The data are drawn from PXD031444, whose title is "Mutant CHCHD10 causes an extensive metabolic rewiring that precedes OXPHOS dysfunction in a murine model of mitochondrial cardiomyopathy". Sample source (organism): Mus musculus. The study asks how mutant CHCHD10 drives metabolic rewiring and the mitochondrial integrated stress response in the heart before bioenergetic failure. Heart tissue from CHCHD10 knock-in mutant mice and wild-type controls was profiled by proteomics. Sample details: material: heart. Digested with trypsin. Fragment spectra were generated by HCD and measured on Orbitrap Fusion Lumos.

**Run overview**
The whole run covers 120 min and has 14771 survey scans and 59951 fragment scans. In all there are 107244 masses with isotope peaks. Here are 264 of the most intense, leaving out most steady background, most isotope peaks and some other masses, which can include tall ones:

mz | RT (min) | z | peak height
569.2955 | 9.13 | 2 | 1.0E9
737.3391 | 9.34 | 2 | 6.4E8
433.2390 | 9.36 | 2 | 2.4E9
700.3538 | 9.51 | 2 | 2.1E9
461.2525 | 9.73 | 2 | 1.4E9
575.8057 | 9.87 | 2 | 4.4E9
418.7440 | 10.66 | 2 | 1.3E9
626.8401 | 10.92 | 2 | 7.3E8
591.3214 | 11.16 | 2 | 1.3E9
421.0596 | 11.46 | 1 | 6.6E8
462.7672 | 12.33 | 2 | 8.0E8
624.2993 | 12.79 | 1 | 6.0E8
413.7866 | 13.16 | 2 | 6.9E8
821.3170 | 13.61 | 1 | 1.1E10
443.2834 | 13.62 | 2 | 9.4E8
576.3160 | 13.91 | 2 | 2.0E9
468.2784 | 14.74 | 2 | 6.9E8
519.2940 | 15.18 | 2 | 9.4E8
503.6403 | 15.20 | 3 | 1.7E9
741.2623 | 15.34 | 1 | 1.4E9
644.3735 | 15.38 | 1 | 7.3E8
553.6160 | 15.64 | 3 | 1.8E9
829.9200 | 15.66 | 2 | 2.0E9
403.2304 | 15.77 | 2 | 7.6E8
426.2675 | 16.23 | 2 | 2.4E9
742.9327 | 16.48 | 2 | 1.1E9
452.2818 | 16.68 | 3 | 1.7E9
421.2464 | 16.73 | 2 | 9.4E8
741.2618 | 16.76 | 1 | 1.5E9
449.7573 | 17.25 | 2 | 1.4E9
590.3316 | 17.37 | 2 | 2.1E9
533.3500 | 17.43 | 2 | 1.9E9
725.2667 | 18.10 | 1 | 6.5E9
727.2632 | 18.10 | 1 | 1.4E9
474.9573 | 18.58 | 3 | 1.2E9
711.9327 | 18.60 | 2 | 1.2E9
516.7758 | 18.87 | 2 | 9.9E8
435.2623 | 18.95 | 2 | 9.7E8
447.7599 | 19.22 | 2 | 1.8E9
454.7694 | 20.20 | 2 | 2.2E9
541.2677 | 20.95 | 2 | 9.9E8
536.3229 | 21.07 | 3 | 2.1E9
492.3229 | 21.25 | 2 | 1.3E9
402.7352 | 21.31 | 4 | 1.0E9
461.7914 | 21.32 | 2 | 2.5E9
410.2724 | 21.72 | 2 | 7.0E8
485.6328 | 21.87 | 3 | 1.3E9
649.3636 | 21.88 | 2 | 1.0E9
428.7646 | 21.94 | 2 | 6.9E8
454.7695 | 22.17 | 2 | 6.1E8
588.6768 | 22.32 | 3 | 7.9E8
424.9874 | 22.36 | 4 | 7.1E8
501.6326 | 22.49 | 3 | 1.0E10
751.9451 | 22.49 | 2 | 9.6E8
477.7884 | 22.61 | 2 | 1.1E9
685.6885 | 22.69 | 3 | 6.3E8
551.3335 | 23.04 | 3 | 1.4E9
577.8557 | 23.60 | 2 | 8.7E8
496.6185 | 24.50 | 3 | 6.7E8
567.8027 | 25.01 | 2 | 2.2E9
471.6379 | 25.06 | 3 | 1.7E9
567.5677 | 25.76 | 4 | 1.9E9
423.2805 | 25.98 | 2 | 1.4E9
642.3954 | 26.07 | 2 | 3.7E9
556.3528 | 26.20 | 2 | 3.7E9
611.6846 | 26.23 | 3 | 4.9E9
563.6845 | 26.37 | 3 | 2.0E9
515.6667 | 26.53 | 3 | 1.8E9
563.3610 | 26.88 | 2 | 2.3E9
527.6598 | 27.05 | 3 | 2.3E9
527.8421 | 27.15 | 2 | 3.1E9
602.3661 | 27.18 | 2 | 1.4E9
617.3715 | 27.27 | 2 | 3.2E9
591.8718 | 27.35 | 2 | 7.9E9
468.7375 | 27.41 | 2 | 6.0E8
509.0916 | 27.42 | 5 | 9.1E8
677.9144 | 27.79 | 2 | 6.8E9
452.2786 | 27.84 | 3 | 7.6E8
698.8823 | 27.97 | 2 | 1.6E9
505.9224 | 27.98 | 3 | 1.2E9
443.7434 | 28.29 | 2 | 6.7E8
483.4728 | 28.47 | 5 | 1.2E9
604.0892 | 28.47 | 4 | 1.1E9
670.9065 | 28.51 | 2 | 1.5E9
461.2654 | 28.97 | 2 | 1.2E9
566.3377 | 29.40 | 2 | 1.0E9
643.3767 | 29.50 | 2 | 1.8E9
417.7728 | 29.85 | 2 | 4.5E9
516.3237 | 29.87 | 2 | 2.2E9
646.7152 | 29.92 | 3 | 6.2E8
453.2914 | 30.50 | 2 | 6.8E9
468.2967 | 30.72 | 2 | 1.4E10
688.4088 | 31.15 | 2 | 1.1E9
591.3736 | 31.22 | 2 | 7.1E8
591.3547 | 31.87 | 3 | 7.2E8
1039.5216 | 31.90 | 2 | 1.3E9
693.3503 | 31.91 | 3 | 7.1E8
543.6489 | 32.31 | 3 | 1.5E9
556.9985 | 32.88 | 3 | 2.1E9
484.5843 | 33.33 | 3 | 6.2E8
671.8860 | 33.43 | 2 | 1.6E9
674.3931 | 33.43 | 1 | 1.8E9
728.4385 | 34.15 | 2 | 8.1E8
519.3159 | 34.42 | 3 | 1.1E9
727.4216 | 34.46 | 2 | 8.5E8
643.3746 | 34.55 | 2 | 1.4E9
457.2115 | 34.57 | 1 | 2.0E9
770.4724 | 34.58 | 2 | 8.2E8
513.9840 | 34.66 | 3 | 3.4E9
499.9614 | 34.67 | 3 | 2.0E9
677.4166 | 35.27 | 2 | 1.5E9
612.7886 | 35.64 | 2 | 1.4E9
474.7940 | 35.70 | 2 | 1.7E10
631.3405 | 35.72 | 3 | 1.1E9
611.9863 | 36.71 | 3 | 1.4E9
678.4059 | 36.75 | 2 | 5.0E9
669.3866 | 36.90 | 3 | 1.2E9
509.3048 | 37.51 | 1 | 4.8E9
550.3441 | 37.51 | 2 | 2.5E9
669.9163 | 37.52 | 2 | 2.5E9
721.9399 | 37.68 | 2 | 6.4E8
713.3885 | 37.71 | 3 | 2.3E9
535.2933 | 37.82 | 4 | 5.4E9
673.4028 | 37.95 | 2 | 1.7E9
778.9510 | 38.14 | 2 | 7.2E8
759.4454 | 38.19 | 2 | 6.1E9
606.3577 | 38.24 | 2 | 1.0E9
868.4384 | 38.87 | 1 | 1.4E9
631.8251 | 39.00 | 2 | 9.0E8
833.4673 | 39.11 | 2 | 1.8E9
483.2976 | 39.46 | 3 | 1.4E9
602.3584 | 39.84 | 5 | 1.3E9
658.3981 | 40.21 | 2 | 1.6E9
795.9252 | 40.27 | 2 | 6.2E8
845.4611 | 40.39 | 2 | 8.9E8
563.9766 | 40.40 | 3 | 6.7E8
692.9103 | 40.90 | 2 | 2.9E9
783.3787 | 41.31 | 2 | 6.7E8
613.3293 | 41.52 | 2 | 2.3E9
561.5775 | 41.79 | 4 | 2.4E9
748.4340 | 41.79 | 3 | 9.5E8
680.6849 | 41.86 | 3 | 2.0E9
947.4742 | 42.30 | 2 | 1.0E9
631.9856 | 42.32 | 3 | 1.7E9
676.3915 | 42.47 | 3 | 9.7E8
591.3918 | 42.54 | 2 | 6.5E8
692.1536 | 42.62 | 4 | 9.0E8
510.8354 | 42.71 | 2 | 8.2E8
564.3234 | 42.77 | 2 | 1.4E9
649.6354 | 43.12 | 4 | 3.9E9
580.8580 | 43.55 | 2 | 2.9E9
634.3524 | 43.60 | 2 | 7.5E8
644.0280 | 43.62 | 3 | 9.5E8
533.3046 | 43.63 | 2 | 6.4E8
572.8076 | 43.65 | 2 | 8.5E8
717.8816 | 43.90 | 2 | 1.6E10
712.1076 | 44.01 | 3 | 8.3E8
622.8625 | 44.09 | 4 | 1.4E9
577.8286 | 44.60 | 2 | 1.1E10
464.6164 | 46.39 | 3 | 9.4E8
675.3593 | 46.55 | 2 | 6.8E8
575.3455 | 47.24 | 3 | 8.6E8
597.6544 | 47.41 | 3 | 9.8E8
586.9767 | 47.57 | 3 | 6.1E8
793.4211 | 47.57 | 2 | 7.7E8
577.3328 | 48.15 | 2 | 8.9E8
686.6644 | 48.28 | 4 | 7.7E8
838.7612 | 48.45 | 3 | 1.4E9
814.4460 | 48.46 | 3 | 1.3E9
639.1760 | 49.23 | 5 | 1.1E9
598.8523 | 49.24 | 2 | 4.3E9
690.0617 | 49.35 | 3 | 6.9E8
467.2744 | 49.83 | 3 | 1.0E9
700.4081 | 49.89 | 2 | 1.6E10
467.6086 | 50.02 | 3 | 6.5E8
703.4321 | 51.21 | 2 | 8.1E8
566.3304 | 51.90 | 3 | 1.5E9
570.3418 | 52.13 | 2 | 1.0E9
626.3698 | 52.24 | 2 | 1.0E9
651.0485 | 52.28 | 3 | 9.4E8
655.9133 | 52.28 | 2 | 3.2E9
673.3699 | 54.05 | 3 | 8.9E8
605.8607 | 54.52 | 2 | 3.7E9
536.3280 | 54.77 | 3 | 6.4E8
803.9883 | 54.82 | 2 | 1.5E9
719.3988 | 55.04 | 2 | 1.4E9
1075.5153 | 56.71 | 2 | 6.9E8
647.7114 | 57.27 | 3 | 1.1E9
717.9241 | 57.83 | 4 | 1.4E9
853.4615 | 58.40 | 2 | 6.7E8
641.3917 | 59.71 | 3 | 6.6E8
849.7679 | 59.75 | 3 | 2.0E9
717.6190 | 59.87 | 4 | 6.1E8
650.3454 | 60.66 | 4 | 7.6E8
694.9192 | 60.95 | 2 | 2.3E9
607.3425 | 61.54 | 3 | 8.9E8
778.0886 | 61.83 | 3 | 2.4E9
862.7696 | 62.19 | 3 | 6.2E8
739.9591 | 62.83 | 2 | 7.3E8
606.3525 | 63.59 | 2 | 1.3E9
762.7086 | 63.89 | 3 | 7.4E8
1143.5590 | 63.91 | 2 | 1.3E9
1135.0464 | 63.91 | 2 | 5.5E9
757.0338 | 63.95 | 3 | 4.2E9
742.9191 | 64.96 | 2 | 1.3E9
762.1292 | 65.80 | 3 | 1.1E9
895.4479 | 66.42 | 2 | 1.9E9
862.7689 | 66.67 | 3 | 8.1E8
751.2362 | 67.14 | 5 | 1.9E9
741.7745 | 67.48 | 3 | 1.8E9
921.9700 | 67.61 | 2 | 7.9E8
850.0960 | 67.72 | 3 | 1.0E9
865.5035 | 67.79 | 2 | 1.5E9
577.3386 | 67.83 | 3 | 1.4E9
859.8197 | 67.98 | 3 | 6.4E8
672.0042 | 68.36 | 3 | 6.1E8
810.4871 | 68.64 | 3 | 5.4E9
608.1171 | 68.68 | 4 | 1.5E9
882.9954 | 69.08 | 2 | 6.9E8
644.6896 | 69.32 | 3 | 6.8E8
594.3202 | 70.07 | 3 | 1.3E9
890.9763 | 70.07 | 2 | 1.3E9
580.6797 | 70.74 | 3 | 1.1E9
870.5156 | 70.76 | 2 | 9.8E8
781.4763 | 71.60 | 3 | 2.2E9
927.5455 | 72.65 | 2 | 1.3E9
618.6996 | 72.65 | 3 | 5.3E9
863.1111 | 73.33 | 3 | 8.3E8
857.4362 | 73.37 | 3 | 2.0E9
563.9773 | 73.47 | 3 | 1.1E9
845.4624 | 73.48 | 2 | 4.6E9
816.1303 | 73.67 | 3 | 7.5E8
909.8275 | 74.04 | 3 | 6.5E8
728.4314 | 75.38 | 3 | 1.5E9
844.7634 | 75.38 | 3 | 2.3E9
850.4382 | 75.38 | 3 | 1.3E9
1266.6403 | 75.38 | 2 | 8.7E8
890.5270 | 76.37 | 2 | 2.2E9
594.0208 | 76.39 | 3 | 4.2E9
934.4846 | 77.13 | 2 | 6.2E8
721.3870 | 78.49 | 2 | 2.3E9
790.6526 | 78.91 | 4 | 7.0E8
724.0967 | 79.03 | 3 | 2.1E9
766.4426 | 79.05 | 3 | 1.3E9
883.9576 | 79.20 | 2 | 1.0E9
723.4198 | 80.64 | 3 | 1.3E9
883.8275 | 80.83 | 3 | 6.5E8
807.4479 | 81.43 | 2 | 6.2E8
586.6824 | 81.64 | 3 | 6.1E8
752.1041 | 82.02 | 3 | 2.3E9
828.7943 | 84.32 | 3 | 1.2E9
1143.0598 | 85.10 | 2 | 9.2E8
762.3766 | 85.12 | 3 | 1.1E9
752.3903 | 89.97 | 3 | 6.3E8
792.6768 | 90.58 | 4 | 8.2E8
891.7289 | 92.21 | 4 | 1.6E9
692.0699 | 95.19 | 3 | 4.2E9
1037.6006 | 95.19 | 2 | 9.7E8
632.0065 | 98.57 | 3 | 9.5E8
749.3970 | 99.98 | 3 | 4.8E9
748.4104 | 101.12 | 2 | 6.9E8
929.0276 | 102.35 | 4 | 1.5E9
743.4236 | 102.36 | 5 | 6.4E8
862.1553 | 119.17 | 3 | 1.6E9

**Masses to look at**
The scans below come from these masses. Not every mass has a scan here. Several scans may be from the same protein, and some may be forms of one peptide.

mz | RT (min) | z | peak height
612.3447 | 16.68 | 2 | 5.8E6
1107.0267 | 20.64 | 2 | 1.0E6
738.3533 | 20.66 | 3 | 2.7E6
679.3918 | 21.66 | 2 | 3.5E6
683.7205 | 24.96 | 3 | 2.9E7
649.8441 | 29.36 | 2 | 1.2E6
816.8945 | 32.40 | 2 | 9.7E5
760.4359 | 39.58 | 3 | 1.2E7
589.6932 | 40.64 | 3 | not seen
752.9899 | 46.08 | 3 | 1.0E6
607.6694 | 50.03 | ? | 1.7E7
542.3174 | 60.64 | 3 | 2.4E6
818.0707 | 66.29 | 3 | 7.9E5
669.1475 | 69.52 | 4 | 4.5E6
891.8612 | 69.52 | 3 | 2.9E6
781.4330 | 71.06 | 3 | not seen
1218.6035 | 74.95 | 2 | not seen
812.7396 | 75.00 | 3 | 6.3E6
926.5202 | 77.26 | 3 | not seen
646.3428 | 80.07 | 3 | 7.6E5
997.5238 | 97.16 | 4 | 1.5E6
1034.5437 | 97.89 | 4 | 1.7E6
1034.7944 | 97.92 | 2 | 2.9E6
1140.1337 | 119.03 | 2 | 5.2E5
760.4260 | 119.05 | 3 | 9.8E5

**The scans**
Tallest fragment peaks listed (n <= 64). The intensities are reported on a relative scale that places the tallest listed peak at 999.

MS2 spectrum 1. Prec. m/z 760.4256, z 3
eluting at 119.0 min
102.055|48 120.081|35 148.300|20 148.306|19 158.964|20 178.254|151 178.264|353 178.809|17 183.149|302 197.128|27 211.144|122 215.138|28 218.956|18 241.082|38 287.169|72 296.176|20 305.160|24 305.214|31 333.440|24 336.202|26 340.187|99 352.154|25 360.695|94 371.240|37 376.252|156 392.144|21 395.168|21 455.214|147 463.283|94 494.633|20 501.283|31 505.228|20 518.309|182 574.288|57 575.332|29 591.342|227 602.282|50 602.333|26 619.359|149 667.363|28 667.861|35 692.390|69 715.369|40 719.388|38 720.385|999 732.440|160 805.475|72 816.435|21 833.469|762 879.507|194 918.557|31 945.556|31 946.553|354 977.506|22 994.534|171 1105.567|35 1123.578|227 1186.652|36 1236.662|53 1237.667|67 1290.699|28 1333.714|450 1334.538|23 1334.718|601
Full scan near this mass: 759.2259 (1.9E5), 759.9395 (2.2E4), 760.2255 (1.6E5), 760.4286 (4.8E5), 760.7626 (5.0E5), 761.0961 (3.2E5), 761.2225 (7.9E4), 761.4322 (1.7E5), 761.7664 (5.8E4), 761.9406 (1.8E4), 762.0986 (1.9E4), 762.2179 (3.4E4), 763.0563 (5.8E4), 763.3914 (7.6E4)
Assignment: (+304.21)-ASQELIPIEDFITPVRF
Certainty: almost certain
From: Large ribosomal subunit protein mL40 (Mrpl40, Q9Z2Q5)
Fragment ions:
- y_4, 518.309
- y_5, 619.359
- y_6, 732.440
- y_7, 879.507
- y_8, 994.534
- y_9, 1123.578
- y_10, 1236.662
- y_11, 1333.714
- y_11++, 667.363
- b_1, 376.252
- b_2, 463.283
- b_3, 591.342
- b_4, 720.385
- b_5, 833.469
- b_6, 946.553
- y_2-NH3, 305.160
- y_4-NH3, 501.283
- y_5-NH3, 602.333
- y_8-NH3, 977.506
- y_9-H2O, 1105.567
- b_5-NH3, 816.435
- a_4, 692.390
- a_5, 805.475
- a_6, 918.557
- internal-IP-CO, 183.149
- internal-PV, 197.128
- internal-IP, 211.144
- internal-IT, 215.138
- internal-PIE, 340.187
- internal-EDF, 392.144
- internal-PIED, 455.214
- internal-IEDF, 505.228
- internal-PIEDF, 602.282
- internal-PIEDFI, 715.369
- Imm-E, 102.055
- Imm-F, 120.081
- cleaved tag, 305.214
- y_11++ isotope, 667.861
- y_10 isotope, 1237.667
- y_11 isotope, 1334.718

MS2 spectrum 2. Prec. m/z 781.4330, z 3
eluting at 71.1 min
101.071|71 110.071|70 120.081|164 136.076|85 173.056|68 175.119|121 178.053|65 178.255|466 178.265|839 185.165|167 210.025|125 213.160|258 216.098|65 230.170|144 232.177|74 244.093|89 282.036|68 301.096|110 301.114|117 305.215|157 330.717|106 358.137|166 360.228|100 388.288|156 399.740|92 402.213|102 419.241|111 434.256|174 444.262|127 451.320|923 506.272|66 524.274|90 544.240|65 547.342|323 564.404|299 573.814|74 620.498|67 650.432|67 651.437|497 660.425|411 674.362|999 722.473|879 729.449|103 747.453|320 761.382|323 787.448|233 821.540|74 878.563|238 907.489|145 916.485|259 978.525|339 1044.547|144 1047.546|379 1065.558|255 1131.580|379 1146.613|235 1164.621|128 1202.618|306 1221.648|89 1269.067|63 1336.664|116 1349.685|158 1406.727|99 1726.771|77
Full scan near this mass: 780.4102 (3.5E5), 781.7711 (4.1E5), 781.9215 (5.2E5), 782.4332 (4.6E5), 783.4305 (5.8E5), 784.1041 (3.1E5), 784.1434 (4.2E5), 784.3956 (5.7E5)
Assignment: (+304.21)-ELLSC(+57.02)ASVGDQGVASLK(+304.21)
Certainty: almost certain
From: Myosin XVIIIb (Myo18b, E9PV66)
Fragment ions:
- y_1, 451.320
- y_2, 564.404
- y_3, 651.437
- y_4, 722.473
- y_5, 821.540
- y_6, 878.563
- b_1, 434.256
- b_2, 547.342
- b_3, 660.425
- b_4, 747.453
- b_5, 907.489
- b_6, 978.525
- b_7, 1065.558
- b_8, 1164.621
- b_9, 1221.648
- b_10, 1336.664
- b_4-H2O, 729.449
- b_7-H2O, 1047.546
- b_8-H2O, 1146.613
- internal-GD, 173.056
- internal-DQ-CO, 216.098
- internal-DQ, 244.093
- internal-GDQ, 301.114
- internal-GDQG, 358.137
- Imm-Q, 101.071
- cleaved tag, 305.215

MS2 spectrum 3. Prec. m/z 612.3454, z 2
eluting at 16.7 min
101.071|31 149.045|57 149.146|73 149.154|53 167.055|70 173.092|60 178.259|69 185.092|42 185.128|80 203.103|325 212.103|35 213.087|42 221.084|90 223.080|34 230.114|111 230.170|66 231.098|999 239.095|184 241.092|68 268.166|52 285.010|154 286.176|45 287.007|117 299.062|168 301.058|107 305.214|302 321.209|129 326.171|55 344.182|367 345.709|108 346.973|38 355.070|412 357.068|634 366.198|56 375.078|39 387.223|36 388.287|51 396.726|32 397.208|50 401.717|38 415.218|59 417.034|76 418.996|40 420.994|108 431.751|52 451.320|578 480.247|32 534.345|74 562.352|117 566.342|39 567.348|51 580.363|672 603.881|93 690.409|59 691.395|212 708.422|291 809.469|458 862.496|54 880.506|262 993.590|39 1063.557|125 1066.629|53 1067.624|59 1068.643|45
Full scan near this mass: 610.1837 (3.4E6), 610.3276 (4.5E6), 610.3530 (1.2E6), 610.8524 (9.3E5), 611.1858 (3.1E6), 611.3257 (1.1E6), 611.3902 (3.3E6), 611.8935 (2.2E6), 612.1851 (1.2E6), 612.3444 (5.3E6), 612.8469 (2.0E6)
Assignment: TELATQEK(+304.21)
Certainty: almost certain
From: Plectin (Plec, Q9QXS1)
Fragment ions:
- y_1, 451.320
- y_2, 580.363
- y_3, 708.422
- y_4, 809.469
- y_5, 880.506
- y_6, 993.590
- b_2, 231.098
- b_3, 344.182
- b_4, 415.218
- y_2-H2O, 562.352
- y_3-H2O, 690.409
- y_3-NH3, 691.395
- y_4-NH3++, 396.726
- y_5-H2O, 862.496
- y_5-H2O++, 431.751
- b_2-H2O, 213.087
- b_3-H2O, 326.171
- b_4-H2O, 397.208
- a_2, 203.103
- a_4, 387.223
- internal-AT, 173.092
- internal-LA, 185.128
- internal-TQ-H2O, 212.103
- internal-TQ, 230.114
- internal-LAT-H2O, 268.166
- internal-LAT, 286.176
- Imm-Q, 101.071
- cleaved tag, 305.214

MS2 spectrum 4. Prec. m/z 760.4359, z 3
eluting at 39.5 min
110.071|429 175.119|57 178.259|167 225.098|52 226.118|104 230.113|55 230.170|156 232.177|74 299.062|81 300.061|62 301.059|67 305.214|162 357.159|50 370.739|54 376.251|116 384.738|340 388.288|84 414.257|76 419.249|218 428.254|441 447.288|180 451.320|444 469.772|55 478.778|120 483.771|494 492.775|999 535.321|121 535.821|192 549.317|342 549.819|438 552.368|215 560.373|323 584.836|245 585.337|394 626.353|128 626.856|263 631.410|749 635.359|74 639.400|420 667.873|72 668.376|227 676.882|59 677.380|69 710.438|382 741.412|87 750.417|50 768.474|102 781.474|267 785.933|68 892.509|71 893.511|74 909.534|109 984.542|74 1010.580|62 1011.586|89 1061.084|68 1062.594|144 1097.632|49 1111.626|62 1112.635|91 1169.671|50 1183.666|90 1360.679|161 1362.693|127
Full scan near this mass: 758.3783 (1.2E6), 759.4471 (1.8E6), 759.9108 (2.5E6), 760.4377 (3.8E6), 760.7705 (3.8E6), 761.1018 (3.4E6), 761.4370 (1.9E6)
Assignment: (+304.21)-AALAHSEIATTQAASTK(+304.21)
Certainty: almost certain
From: Plectin (Plec, Q9QXS1)
Fragment ions:
- y_1, 451.320
- y_2, 552.368
- y_3, 639.400
- y_4, 710.438
- y_5, 781.474
- y_6, 909.534
- y_7, 1010.580
- y_8, 1111.626
- b_1, 376.251
- b_2, 447.288
- b_3, 560.373
- b_4, 631.410
- b_5, 768.474
- b_5++, 384.738
- b_6++, 428.254
- b_7, 984.542
- b_7++, 492.775
- b_8, 1097.632
- b_8++, 549.317
- b_9++, 584.836
- b_10++, 635.359
- y_6-NH3, 892.509
- b_6-H2O++, 419.249
- b_7-H2O++, 483.771
- b_10-H2O++, 626.353
- b_11-H2O++, 676.882
- internal-HS, 225.098
- internal-TQ, 230.113
- Imm-H, 110.071
- cleaved tag, 305.214
- b_8++ isotope, 549.819
- b_11-H2O++ isotope, 677.380
- y_6-NH3 isotope, 893.511

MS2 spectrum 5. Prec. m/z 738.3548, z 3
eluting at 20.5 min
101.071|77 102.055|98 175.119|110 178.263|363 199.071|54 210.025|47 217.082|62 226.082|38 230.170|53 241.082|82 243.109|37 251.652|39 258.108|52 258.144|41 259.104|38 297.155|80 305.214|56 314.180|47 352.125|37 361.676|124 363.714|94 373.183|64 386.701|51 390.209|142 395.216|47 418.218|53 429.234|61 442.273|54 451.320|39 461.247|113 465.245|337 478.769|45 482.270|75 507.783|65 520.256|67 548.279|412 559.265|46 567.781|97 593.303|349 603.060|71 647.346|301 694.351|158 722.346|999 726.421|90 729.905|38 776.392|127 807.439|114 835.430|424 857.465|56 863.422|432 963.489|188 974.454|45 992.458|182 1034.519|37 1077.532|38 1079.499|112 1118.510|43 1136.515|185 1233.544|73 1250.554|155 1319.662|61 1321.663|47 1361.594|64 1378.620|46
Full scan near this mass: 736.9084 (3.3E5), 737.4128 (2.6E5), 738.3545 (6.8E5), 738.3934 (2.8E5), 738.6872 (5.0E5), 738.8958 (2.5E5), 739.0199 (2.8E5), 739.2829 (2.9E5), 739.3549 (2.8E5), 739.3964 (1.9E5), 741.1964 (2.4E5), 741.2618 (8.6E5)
Assignment: (+304.21)-C(+57.02)QEIQNGSESEVSASQR
Certainty: almost certain
From: Protein SGT1 homolog (Sugt1, Q9CX34)
Fragment ions:
- y_1, 175.119
- y_3, 390.209
- y_4, 461.247
- y_5, 548.279
- y_6, 647.346
- y_7, 776.392
- y_8, 863.422
- y_9, 992.458
- y_10, 1079.499
- y_11, 1136.515
- y_12, 1250.554
- y_13, 1378.620
- b_1, 465.245
- b_2, 593.303
- b_3, 722.346
- b_4, 835.430
- b_5, 963.489
- b_6, 1077.532
- y_3-NH3, 373.183
- y_9-H2O, 974.454
- y_11-H2O, 1118.510
- y_12-NH3, 1233.544
- y_13-NH3, 1361.594
- a_3, 694.351
- a_4, 807.439
- internal-SE-H2O, 199.071
- internal-SE, 217.082
- internal-QN, 243.109
- internal-QE, 258.108
- internal-VSA, 258.144
- internal-NGS, 259.104
- Imm-Q, 101.071
- Imm-E, 102.055
- cleaved tag, 305.214

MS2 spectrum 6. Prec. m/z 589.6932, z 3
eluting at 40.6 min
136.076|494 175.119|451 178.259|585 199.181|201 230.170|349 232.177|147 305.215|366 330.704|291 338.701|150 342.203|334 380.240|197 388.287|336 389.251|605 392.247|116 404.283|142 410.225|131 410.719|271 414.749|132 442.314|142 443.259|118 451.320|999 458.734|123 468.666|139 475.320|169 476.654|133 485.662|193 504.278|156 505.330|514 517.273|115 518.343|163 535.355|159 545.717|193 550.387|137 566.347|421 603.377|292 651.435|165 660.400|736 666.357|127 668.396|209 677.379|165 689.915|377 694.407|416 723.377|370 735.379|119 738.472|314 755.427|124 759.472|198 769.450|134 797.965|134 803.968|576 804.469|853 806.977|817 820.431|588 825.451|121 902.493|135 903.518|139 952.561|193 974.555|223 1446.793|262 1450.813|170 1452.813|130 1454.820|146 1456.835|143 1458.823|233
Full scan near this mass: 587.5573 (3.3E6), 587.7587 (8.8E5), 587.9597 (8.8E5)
Assignment: (+304.21)-QK(+304.21)GLVEDTLR
Certainty: highly likely
From: Plectin (Plec, Q9QXS1)
Fragment ions:
- y_1, 175.119
- y_3, 389.251
- y_4, 504.278
- y_8, 902.493
- b_4++, 518.343
- b_7++, 689.915
- cleaved tag, 305.215

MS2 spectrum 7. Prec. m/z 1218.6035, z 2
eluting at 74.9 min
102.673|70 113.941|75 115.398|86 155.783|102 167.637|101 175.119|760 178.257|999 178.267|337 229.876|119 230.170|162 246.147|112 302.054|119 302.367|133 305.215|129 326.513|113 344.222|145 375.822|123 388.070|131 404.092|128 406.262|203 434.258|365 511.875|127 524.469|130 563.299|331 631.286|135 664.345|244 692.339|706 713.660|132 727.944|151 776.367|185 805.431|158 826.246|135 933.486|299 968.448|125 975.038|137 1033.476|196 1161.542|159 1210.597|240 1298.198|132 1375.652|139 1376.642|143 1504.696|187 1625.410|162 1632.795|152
Assignment: (+304.21)-EEELQQTLQQEQNMLDR
Certainty: almost certain
From: Plectin (Plec, Q9QXS1)
Fragment ions:
- y_1, 175.119
- y_6, 776.367
- y_8, 1033.476
- y_9, 1161.542
- y_11, 1375.652
- b_1, 434.258
- b_2, 563.299
- b_3, 692.339
- b_4, 805.431
- b_5, 933.486
- y_5-NH3, 631.286
- a_1, 406.262
- a_3, 664.345
- cleaved tag, 305.215

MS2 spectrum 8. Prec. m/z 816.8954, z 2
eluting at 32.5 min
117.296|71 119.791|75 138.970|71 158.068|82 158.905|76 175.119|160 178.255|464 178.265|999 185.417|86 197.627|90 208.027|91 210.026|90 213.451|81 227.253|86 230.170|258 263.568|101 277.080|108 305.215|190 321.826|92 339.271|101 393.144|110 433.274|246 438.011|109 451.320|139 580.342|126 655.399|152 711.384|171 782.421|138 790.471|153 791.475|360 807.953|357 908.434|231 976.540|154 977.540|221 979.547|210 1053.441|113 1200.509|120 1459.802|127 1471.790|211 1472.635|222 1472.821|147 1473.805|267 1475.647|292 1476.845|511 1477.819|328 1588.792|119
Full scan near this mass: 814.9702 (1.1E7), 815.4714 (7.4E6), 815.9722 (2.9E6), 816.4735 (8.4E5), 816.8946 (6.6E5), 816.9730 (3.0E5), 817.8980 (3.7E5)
Assignment: (+304.21)-QFMAC(+57.02)TQASER
Certainty: highly likely
From: DCN1-like protein 2 (Dcun1d2, Q8BZJ7)
Fragment ions:
- y_1, 175.119
- y_9, 1053.441
- y_10, 1200.509
- b_1, 433.274
- b_2, 580.342
- b_3, 711.384
- b_4, 782.421
- cleaved tag, 305.215

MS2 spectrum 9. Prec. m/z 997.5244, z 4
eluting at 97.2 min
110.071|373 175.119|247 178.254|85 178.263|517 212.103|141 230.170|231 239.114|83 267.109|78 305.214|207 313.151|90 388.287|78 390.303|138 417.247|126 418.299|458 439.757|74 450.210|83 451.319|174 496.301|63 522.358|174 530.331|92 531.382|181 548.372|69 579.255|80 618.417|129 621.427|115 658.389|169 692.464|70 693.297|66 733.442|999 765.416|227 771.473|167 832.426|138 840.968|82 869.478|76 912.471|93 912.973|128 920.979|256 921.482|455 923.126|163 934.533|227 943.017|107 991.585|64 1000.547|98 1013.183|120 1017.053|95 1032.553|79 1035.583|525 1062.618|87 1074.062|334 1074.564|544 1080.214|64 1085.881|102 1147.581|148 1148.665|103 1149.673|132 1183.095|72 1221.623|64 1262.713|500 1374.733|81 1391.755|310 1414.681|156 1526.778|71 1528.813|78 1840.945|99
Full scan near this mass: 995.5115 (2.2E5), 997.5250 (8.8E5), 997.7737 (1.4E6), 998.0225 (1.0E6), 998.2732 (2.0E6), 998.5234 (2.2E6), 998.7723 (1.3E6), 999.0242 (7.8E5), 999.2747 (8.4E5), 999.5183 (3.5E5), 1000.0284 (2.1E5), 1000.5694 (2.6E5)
Assignment: (+304.21)-ILSDPSDDTK(+304.21)GFFDPNTHENLTYLQLLER
Certainty: almost certain
From: Plectin (Plec, Q9QXS1) (or a close relative)
Fragment ions:
- y_1, 175.119
- y_3, 417.247
- y_4, 530.331
- y_5, 658.389
- y_6, 771.473
- y_7, 934.533
- y_8, 1035.583
- y_9, 1148.665
- y_10, 1262.713
- y_11, 1391.755
- y_12, 1528.813
- y_15, 1840.945
- y_15++, 920.979
- b_1, 418.299
- b_2, 531.382
- b_3, 618.417
- b_4, 733.442
- b_7, 1032.553
- b_8, 1147.581
- b_10++, 840.968
- b_11++, 869.478
- b_12++, 943.017
- b_14++, 1074.062
- y_11-NH3, 1374.733
- y_15-NH3++, 912.471
- y_23-H2O++, 1526.778
- b_17-NH3++, 1221.623
- a_1, 390.303
- internal-PN, 212.103
- internal-TH, 239.114
- internal-HE, 267.109
- internal-PNT, 313.151
- internal-PNTH, 450.210
- internal-PNTHE, 579.255
- internal-PNTHEN, 693.297
- Imm-H, 110.071
- cleaved tag, 305.214
- y_15-NH3++ isotope, 912.973
- y_15++ isotope, 921.482
- b_14++ isotope, 1074.564
- y_9 isotope, 1149.673

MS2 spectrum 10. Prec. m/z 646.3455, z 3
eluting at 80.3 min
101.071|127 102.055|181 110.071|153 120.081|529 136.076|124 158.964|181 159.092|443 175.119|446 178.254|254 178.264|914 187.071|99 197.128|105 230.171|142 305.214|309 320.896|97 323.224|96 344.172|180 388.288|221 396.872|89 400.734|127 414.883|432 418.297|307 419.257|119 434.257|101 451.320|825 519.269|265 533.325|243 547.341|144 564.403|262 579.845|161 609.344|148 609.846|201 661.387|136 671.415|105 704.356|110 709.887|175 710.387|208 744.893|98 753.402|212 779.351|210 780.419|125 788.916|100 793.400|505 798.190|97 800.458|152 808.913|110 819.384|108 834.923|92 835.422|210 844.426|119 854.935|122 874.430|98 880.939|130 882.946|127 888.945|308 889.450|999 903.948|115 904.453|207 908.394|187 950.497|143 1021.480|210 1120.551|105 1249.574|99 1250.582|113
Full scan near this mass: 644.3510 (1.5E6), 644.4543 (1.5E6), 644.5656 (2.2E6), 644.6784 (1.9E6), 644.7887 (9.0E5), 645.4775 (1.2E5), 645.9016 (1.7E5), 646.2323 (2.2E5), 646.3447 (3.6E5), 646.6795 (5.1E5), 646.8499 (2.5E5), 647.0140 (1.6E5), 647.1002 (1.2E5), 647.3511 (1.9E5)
Assignment: (+304.21)-NLREVLEMESAWR
Certainty: almost certain
From: Plectin (Plec, Q9QXS1)
Fragment ions:
- y_1, 175.119
- y_4, 519.269
- y_6, 779.351
- y_7, 908.394
- y_8, 1021.480
- y_9, 1120.551
- b_1, 419.257
- b_7++, 579.845
- b_9++, 709.887
- b_10++, 753.402
- b_11++, 788.916
- y_2-NH3, 344.172
- b_3-NH3, 671.415
- b_4-NH3, 800.458
- b_4-NH3++, 400.734
- b_10-NH3++, 744.893
- Imm-E, 102.055
- Imm-W, 159.092
- cleaved tag, 305.214
- b_9++ isotope, 710.387

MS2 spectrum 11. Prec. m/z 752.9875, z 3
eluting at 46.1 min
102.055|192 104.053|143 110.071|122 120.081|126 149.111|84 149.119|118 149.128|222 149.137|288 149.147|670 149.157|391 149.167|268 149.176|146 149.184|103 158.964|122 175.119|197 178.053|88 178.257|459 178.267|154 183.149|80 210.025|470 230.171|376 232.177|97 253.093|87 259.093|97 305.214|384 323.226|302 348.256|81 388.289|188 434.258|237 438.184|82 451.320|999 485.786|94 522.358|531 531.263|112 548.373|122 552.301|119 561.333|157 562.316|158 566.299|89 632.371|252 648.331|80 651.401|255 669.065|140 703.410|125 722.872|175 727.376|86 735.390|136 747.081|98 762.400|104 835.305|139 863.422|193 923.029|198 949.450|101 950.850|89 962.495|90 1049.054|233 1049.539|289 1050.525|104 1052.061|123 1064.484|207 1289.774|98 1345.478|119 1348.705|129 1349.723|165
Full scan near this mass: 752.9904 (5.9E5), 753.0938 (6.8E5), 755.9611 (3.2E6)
Assignment: none found

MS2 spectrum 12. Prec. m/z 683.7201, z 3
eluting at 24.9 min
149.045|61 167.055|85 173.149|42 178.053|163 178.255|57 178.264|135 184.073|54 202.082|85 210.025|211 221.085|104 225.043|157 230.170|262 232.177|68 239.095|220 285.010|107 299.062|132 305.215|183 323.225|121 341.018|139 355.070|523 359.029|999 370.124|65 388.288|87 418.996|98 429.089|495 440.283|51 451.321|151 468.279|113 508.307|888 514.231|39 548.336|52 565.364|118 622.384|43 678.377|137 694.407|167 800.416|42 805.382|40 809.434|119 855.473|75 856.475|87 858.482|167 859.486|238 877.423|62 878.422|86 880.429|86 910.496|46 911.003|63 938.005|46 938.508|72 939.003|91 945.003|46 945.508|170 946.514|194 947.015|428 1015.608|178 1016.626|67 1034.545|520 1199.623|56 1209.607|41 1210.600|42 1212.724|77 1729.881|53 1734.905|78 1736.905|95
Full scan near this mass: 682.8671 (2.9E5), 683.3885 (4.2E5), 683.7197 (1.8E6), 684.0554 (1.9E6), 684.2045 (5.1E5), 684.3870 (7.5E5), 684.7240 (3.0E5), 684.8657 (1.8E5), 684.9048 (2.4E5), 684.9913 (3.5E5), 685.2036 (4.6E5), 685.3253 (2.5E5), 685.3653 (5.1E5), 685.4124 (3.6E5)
Assignment: (+304.21)-YK(+304.21)DPQDENK(+304.21)
Certainty: almost certain
From: DCN1-like protein 2 (Dcun1d2, Q8BZJ7) (or a close relative)
Fragment ions:
- y_1, 451.321
- y_2, 565.364
- y_3, 694.407
- y_4, 809.434
- y_6, 1034.545
- b_1, 468.279
- b_3, 1015.608
- b_3++, 508.307
- b_6++, 678.377
- y_2-NH3, 548.336
- a_1, 440.283
- cleaved tag, 305.215

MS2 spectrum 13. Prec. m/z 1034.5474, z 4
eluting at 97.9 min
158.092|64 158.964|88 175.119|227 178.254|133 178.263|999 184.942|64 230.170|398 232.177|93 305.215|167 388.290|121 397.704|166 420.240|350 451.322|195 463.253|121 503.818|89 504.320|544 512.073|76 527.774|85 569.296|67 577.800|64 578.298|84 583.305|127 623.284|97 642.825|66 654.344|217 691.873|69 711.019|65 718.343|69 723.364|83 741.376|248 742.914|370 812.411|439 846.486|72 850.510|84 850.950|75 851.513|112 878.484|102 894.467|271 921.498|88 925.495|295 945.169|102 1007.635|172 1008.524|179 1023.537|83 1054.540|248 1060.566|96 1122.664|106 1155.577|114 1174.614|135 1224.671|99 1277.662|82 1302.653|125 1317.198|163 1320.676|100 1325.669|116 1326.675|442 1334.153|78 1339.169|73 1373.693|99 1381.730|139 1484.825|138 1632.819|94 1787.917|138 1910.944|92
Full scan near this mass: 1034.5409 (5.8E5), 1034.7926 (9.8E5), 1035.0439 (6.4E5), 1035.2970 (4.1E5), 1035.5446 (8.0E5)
Assignment: (+304.21)-DYASALETFAEGQK(+304.21)LDSTDTNFDTWIK(+304.21)R
Certainty: almost certain
From: Protein SGT1 homolog (Sugt1, Q9CX34)
Fragment ions:
- y_1, 175.119
- y_5, 1007.635
- y_5++, 504.320
- y_6, 1122.664
- y_9, 1484.825
- y_9++, 742.914
- y_11++, 850.950
- y_12, 1787.917
- y_12++, 894.467
- y_14++, 1008.524
- y_15++, 1224.671
- y_17++, 1317.198
- y_17+++, 878.484
- y_18++, 1381.730
- y_18+++, 921.498
- y_19+++, 945.169
- b_1, 420.240
- b_2, 583.305
- b_3, 654.344
- b_4, 741.376
- b_5, 812.411
- b_6, 925.495
- b_7, 1054.540
- b_8, 1155.577
- b_9, 1302.653
- b_10, 1373.693
- b_14++, 1060.566
- b_16++, 1174.614
- y_1-NH3, 158.092
- b_4-H2O, 723.364
- cleaved tag, 305.215

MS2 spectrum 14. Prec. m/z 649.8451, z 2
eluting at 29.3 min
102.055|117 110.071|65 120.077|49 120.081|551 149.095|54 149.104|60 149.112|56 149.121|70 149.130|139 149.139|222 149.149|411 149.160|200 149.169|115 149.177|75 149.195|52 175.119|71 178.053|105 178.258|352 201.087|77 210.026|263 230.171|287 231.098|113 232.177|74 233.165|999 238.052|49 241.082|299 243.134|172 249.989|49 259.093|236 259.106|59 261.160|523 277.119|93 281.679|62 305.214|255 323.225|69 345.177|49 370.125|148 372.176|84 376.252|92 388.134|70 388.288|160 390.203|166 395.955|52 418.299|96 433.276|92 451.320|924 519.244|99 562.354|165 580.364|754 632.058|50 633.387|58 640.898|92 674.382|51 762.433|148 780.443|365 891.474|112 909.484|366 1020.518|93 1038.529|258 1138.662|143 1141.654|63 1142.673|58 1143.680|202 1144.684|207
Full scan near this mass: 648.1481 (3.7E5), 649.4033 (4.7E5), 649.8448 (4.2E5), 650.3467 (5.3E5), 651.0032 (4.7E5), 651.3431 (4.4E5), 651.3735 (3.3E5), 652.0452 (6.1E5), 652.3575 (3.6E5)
Assignment: FLEEEAEK(+304.21)
Certainty: almost certain
From: Plectin (Plec, Q9QXS1)
Fragment ions:
- y_1, 451.320
- y_2, 580.364
- y_4, 780.443
- y_5, 909.484
- y_6, 1038.529
- b_2, 261.160
- b_3, 390.203
- b_4, 519.244
- y_2-H2O, 562.354
- y_3-H2O, 633.387
- y_4-H2O, 762.433
- y_5-H2O, 891.474
- y_6-H2O, 1020.518
- a_2, 233.165
- internal-EA, 201.087
- internal-EE-CO, 231.098
- internal-EE-H2O, 241.082
- internal-LE, 243.134
- internal-EE, 259.093
- internal-EEE-H2O, 370.125
- internal-LEE, 372.176
- internal-EEE, 388.134
- Imm-E, 102.055
- Imm-F, 120.081
- cleaved tag, 305.214

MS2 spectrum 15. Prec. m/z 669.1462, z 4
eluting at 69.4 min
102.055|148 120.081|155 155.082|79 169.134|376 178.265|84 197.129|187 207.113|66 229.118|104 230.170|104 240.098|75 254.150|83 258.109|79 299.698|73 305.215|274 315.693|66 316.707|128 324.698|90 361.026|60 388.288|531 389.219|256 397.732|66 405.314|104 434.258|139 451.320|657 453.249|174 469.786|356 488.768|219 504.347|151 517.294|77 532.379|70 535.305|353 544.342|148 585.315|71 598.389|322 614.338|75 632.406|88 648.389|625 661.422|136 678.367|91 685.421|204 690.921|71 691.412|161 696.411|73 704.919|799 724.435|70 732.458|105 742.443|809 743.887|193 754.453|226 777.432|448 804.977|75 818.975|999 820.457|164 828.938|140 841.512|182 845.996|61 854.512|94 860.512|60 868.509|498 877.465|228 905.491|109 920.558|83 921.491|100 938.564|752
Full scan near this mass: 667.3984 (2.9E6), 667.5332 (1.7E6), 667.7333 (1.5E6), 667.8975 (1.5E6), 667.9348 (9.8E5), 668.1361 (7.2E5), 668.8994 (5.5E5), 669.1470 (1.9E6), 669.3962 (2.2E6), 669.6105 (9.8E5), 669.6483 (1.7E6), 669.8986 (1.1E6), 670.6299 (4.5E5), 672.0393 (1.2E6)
Assignment: (+304.21)-ETLEQAK(+304.21)VEVPVGSFK(+304.21)
Certainty: almost certain
From: Plectin (Plec, Q9QXS1)
Fragment ions:
- y_1, 451.320
- y_2, 598.389
- y_2++, 299.698
- y_3, 685.421
- y_4, 742.443
- y_5, 841.512
- y_6, 938.564
- y_6++, 469.786
- b_1, 434.258
- b_2, 535.305
- b_3, 648.389
- b_4, 777.432
- b_5, 905.491
- b_7++, 704.919
- b_8++, 754.453
- b_9++, 818.975
- b_10++, 868.509
- y_4-H2O, 724.435
- y_6-H2O, 920.558
- b_2-H2O, 517.294
- b_7-NH3++, 696.411
- internal-VP-CO, 169.134
- internal-VP, 197.129
- internal-VE, 229.118
- internal-EQ-H2O, 240.098
- internal-PVG, 254.150
- internal-EQ, 258.109
- internal-AK(+304.21), 504.347
- internal-K(+304.21)V, 532.379
- internal-QAK(+304.21), 632.406
- internal-K(+304.21)VE, 661.422
- internal-AK(+304.21)VE, 732.458
- Imm-E, 102.055
- Imm-F, 120.081
- cleaved tag, 305.215

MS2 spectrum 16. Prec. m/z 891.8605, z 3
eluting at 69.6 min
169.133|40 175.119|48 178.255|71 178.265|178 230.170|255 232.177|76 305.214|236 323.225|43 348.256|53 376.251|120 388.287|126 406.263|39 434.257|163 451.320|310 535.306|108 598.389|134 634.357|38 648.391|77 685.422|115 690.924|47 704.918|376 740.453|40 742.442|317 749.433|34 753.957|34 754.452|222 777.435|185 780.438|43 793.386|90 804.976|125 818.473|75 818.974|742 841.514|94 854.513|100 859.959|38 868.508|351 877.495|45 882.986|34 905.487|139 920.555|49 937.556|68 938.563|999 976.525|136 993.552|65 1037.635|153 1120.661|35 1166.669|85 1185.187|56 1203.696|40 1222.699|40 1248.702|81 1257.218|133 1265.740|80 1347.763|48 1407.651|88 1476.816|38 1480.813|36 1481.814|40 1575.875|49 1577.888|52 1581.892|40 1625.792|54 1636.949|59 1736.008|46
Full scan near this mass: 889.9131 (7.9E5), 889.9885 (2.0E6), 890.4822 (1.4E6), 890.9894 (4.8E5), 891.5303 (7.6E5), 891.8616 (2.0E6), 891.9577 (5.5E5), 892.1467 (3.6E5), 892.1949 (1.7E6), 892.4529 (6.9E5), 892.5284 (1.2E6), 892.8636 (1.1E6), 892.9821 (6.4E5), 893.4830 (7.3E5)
The same neutral mass as scan 15, in a different charge state and at about the same time. Recurring here: that scan's b_9++, b_10++, y_1, y_2, y_3, y_4, y_5 and y_6.
Assignment: (+304.21)-ETLEQAK(+304.21)VEVPVGSFK(+304.21)
Certainty: almost certain
From: Plectin (Plec, Q9QXS1)
Fragment ions:
- y_1, 451.320
- y_2, 598.389
- y_3, 685.422
- y_4, 742.442
- y_5, 841.514
- y_6, 938.563
- y_7, 1037.635
- y_8, 1166.669
- y_9, 1265.740
- y_15++, 1120.661
- b_1, 434.257
- b_2, 535.306
- b_3, 648.391
- b_4, 777.435
- b_5, 905.487
- b_6, 976.525
- b_7++, 704.918
- b_8++, 754.452
- b_9, 1636.949
- b_9++, 818.974
- b_10, 1736.008
- b_10++, 868.508
- y_6-H2O, 920.555
- a_1, 406.263
- a_4, 749.433
- a_5, 877.495
- cleaved tag, 305.214

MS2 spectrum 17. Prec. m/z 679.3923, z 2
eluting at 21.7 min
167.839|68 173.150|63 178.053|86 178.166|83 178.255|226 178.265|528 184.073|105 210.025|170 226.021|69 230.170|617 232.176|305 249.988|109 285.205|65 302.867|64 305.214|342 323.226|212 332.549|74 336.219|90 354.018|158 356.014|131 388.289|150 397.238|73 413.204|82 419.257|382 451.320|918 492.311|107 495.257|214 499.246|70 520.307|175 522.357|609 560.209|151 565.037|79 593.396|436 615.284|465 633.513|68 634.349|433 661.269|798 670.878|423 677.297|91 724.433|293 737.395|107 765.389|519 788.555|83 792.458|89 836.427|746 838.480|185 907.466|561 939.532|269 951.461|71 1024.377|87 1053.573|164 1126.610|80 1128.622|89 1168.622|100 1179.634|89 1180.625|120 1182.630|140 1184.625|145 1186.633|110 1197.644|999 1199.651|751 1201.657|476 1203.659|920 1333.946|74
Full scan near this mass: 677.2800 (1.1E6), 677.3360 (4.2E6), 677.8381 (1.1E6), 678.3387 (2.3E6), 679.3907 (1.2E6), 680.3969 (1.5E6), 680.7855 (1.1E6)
Assignment: (+304.21)-NTNMAAK(+304.21)
Certainty: almost certain
From: Plectin (Plec, Q9QXS1)
Fragment ions:
- y_1, 451.320
- y_2, 522.357
- y_3, 593.396
- y_4, 724.433
- y_5, 838.480
- y_6, 939.532
- b_1, 419.257
- b_2, 520.307
- b_3, 634.349
- b_4, 765.389
- b_5, 836.427
- b_6, 907.466
- a_2, 492.311
- a_4, 737.395
- precursor-NH3++, 670.878
- cleaved tag, 305.214

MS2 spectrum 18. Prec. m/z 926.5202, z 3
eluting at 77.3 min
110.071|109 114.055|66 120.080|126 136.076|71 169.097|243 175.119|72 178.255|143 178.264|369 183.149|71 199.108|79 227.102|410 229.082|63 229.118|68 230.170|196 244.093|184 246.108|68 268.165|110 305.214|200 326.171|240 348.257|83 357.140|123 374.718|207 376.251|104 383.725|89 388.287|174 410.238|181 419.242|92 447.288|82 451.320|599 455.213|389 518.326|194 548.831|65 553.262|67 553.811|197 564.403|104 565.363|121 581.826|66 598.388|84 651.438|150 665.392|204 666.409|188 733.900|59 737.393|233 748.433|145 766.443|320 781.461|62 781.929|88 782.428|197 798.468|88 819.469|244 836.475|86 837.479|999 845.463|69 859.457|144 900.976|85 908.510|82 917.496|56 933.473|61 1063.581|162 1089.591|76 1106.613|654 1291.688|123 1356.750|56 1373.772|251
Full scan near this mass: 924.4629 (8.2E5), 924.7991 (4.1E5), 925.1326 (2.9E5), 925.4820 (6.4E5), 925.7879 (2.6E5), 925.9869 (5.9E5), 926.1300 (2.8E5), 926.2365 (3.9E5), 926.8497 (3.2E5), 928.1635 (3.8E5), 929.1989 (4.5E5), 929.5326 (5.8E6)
Assignment: (+304.21)-AAAFTAPEVEIPAVPTNQTNK(+304.21)
Certainty: almost certain
From: Myosin XVIIIb (Myo18b, E9PV66)
Fragment ions:
- y_1, 451.320
- y_2, 565.363
- y_3, 666.409
- y_5, 908.510
- y_7, 1106.613
- y_7++, 553.811
- y_10, 1373.772
- b_1, 376.251
- b_2, 447.288
- b_3, 518.326
- b_4, 665.392
- b_5, 766.443
- b_6, 837.479
- b_8, 1063.581
- b_10, 1291.688
- y_7-NH3, 1089.591
- y_10-NH3, 1356.750
- b_5-H2O, 748.433
- b_6-H2O, 819.469
- a_1, 348.257
- internal-AP, 169.097
- internal-PT, 199.108
- internal-PE, 227.102
- internal-EV, 229.118
- internal-PAV, 268.165
- internal-PEV, 326.171
- internal-PEVE, 455.213
- Imm-F, 120.080
- cleaved tag, 305.214

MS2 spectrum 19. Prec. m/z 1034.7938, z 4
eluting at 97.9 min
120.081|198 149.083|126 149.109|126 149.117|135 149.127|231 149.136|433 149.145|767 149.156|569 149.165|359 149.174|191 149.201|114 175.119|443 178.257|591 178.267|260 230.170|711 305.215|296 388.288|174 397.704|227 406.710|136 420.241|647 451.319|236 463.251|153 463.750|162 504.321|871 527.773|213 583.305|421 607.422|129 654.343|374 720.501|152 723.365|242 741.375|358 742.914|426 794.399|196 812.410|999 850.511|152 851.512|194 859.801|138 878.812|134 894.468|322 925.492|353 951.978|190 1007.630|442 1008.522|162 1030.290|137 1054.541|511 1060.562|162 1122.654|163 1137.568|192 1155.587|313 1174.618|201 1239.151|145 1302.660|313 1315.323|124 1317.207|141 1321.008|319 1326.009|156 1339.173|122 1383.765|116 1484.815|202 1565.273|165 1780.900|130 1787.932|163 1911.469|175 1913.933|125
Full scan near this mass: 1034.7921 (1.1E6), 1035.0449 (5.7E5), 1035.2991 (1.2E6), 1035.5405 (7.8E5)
Assignment: (+304.21)-DYASALETFAEGQK(+304.21)LDSTDTNFDTWIK(+304.21)R picked at isotope +1
Certainty: almost certain
From: Protein SGT1 homolog (Sugt1, Q9CX34)
Fragment ions:
- y_1, 175.119
- y_2, 607.422
- y_3, 720.501
- y_5, 1007.630
- y_5++, 504.321
- y_6, 1122.654
- y_8, 1383.765
- y_9, 1484.815
- y_9++, 742.914
- y_12, 1787.932
- y_12++, 894.468
- y_13++, 951.978
- y_14++, 1008.522
- y_17++, 1317.207
- b_1, 420.241
- b_2, 583.305
- b_3, 654.343
- b_4, 741.375
- b_5, 812.410
- b_6, 925.492
- b_7, 1054.541
- b_8, 1155.587
- b_9, 1302.660
- b_14++, 1060.562
- b_16++, 1174.618
- b_27+++, 1321.008
- b_4-H2O, 723.365
- b_5-H2O, 794.399
- b_8-H2O, 1137.568
- precursor-NH3++++, 1030.290
- Imm-F, 120.081
- cleaved tag, 305.215

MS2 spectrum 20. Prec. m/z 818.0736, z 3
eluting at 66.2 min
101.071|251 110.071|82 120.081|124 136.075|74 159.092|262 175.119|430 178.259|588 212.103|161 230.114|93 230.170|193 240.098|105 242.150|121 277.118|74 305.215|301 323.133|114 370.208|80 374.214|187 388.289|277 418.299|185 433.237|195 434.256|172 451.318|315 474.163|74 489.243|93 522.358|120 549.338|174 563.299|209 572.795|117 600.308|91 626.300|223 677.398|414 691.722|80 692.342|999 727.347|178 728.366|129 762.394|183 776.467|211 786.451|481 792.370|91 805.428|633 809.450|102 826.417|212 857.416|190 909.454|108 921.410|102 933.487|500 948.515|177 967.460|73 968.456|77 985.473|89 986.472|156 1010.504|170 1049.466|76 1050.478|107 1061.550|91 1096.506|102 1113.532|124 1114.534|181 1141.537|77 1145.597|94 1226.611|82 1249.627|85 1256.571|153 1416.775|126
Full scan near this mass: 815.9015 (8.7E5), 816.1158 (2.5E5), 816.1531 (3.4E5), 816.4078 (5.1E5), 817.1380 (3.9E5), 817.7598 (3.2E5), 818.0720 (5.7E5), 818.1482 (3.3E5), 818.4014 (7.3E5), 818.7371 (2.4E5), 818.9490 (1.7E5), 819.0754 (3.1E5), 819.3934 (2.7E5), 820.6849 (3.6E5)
Against scan 7, the neutral mass is about 16.01 Da heavier. The peaks in common include that scan's b_1, b_2, b_3, b_4, b_5 and y_1. Moved by the same mass: that scan's y_6 to 792.370, y_8 to 1049.466.
Assignment: (+304.21)-EEELQQTLQQEQNM(+15.99)LDR
Certainty: almost certain
From: Plectin (Plec, Q9QXS1)
Fragment ions:
- y_1, 175.119
- y_6, 792.370
- y_7, 921.410
- y_8, 1049.466
- b_1, 434.256
- b_2, 563.299
- b_3, 692.342
- b_4, 805.428
- b_5, 933.487
- b_6, 1061.550
- y_5-CH4SO, 600.308
- y_6-CH4SO, 728.366
- y_7-CH4SO, 857.416
- y_8-CH4SO, 985.473
- y_9-CH4SO, 1113.532
- y_10-CH4SO, 1226.611
- internal-LQQ, 370.208
- Imm-Q, 101.071
- cleaved tag, 305.215

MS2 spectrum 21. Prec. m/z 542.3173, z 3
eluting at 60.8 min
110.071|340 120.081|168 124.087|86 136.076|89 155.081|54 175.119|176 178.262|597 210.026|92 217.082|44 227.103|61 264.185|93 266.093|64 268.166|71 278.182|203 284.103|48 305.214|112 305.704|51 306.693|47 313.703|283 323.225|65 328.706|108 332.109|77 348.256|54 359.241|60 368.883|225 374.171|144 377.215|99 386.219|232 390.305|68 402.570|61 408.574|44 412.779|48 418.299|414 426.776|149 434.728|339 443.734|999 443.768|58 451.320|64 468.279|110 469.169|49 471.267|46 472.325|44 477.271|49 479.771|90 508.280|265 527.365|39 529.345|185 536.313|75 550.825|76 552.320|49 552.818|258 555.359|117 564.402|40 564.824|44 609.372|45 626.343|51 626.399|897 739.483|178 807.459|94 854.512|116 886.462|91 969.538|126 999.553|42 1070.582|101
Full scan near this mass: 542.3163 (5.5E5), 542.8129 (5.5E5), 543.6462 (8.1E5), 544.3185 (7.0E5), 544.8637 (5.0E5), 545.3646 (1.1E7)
Assignment: (+304.21)-LHTDDLPGILAR
Certainty: almost certain
From: Protoheme IX farnesyltransferase, mitochondrial (Cox10, Q8CFY5)
Fragment ions:
- y_1, 175.119
- y_3, 359.241
- y_4, 472.325
- y_5, 529.345
- y_6, 626.399
- y_6++, 313.703
- y_7, 739.483
- y_8, 854.512
- y_9, 969.538
- y_10, 1070.582
- b_1, 418.299
- b_2, 555.359
- b_2++, 278.182
- b_3++, 328.706
- b_4++, 386.219
- b_5, 886.462
- b_5++, 443.734
- b_6, 999.553
- y_6-NH3, 609.372
- b_4-H2O++, 377.215
- b_5-H2O++, 434.728
- a_1, 390.305
- a_2, 527.365
- precursor-H2O+++, 536.313
- internal-PG, 155.081
- internal-TD, 217.082
- internal-LPG, 268.166
- internal-TDD, 332.109
- internal-HTDD, 469.169
- Imm-H, 110.071
- cleaved tag, 305.214

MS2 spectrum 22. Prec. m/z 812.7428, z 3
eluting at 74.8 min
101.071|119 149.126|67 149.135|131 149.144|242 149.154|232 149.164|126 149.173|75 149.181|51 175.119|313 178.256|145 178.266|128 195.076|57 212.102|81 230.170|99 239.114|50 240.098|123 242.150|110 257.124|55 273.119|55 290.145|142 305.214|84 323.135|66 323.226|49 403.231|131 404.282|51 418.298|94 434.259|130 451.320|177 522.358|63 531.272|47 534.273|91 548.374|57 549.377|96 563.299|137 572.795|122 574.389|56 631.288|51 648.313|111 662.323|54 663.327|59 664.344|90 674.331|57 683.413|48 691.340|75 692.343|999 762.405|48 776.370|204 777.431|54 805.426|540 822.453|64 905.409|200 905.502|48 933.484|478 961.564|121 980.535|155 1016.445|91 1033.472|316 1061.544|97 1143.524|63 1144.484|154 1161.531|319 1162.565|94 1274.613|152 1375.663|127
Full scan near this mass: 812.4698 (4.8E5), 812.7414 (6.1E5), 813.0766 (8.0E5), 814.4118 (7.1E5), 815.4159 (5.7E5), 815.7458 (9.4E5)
The same neutral mass as scan 7, at another charge and at about the same time. Shared peaks include scan 7's b_3, b_4, b_5, y_1, y_6, y_8, y_9 and y_11.
Assignment: (+304.21)-EEELQQTLQQEQNMLDR
Certainty: almost certain
From: Plectin (Plec, Q9QXS1)
Fragment ions:
- y_1, 175.119
- y_2, 290.145
- y_3, 403.231
- y_4, 534.273
- y_5, 648.313
- y_6, 776.370
- y_7, 905.409
- y_8, 1033.472
- y_9, 1161.531
- y_10, 1274.613
- y_11, 1375.663
- b_1, 434.259
- b_2, 563.299
- b_3, 692.343
- b_4, 805.426
- b_5, 933.484
- b_6, 1061.544
- y_2-NH3, 273.119
- y_5-NH3, 631.288
- y_8-NH3, 1016.445
- y_9-H2O, 1143.524
- b_3-H2O, 674.331
- a_3, 664.344
- a_4, 777.431
- internal-LQ, 242.150
- internal-QQ, 257.124
- Imm-Q, 101.071
- cleaved tag, 305.214

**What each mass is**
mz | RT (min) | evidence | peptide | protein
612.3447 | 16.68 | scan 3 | TELATQEK(+304.21) | Plec
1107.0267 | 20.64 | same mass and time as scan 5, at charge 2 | (+304.21)-C(+57.02)QEIQNGSESEVSASQR | Sugt1
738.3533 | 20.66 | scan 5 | (+304.21)-C(+57.02)QEIQNGSESEVSASQR | Sugt1
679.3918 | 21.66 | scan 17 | (+304.21)-NTNMAAK(+304.21) | Plec
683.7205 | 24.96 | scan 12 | (+304.21)-YK(+304.21)DPQDENK(+304.21) | Dcun1d2 (or a close relative)
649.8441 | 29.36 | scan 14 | FLEEEAEK(+304.21) | Plec
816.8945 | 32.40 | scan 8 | (+304.21)-QFMAC(+57.02)TQASER | Dcun1d2
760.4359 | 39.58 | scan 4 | (+304.21)-AALAHSEIATTQAASTK(+304.21) | Plec
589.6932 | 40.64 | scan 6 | (+304.21)-QK(+304.21)GLVEDTLR | Plec
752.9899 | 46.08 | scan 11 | unassigned | -
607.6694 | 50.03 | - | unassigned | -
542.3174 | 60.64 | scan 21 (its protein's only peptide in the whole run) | (+304.21)-LHTDDLPGILAR | Cox10 (rests on one peptide)
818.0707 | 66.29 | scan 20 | (+304.21)-EEELQQTLQQEQNM(+15.99)LDR | Plec
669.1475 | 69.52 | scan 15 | (+304.21)-ETLEQAK(+304.21)VEVPVGSFK(+304.21) | Plec
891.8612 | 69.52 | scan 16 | (+304.21)-ETLEQAK(+304.21)VEVPVGSFK(+304.21) | Plec
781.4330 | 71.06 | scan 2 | (+304.21)-ELLSC(+57.02)ASVGDQGVASLK(+304.21) | Myo18b
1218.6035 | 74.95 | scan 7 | (+304.21)-EEELQQTLQQEQNMLDR | Plec
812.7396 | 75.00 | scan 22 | (+304.21)-EEELQQTLQQEQNMLDR | Plec
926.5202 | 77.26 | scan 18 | (+304.21)-AAAFTAPEVEIPAVPTNQTNK(+304.21) | Myo18b
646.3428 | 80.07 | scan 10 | (+304.21)-NLREVLEMESAWR | Plec
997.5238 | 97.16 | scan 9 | (+304.21)-ILSDPSDDTK(+304.21)GFFDPNTHENLTYLQLLER | Plec (or a close relative)
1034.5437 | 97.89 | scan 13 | (+304.21)-DYASALETFAEGQK(+304.21)LDSTDTNFDTWIK(+304.21)R | Sugt1
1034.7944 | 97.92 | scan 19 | (+304.21)-DYASALETFAEGQK(+304.21)LDSTDTNFDTWIK(+304.21)R picked at isotope +1 | Sugt1
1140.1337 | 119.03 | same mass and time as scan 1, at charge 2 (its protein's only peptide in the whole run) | (+304.21)-ASQELIPIEDFITPVRF | Mrpl40 (rests on one peptide)
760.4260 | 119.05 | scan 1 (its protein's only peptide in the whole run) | (+304.21)-ASQELIPIEDFITPVRF | Mrpl40 (rests on one peptide)

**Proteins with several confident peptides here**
- Scans 2 and 18: 2 peptides of Myosin XVIIIb (Myo18b, E9PV66). These scans cover residues 57-77 and 1711-1727 of its 2605 residues.
- Scans 3, 4, 6, 7, 9, 10, 14, 15, 16, 17, 20 and 22: 9 peptides of Plectin (Plec, Q9QXS1). These scans cover residues 793-799, 2054-2063, 2207-2223, 2410-2417, 2565-2572, 2752-2768, 2986-3014, 3376-3391 and 3816-3828 of its 4691 residues. 1 of the peptides could also come from a close relative.
- Scans 5, 13 and 19: 2 peptides of Protein SGT1 homolog (Sugt1, Q9CX34). These scans cover residues 94-138 of its 336 residues.
- Scans 8 and 12: 2 peptides of DCN1-like protein 2 (Dcun1d2, Q8BZJ7). These scans cover residues 14-24 and 72-80 of its 259 residues. 1 of the peptides could also come from a close relative.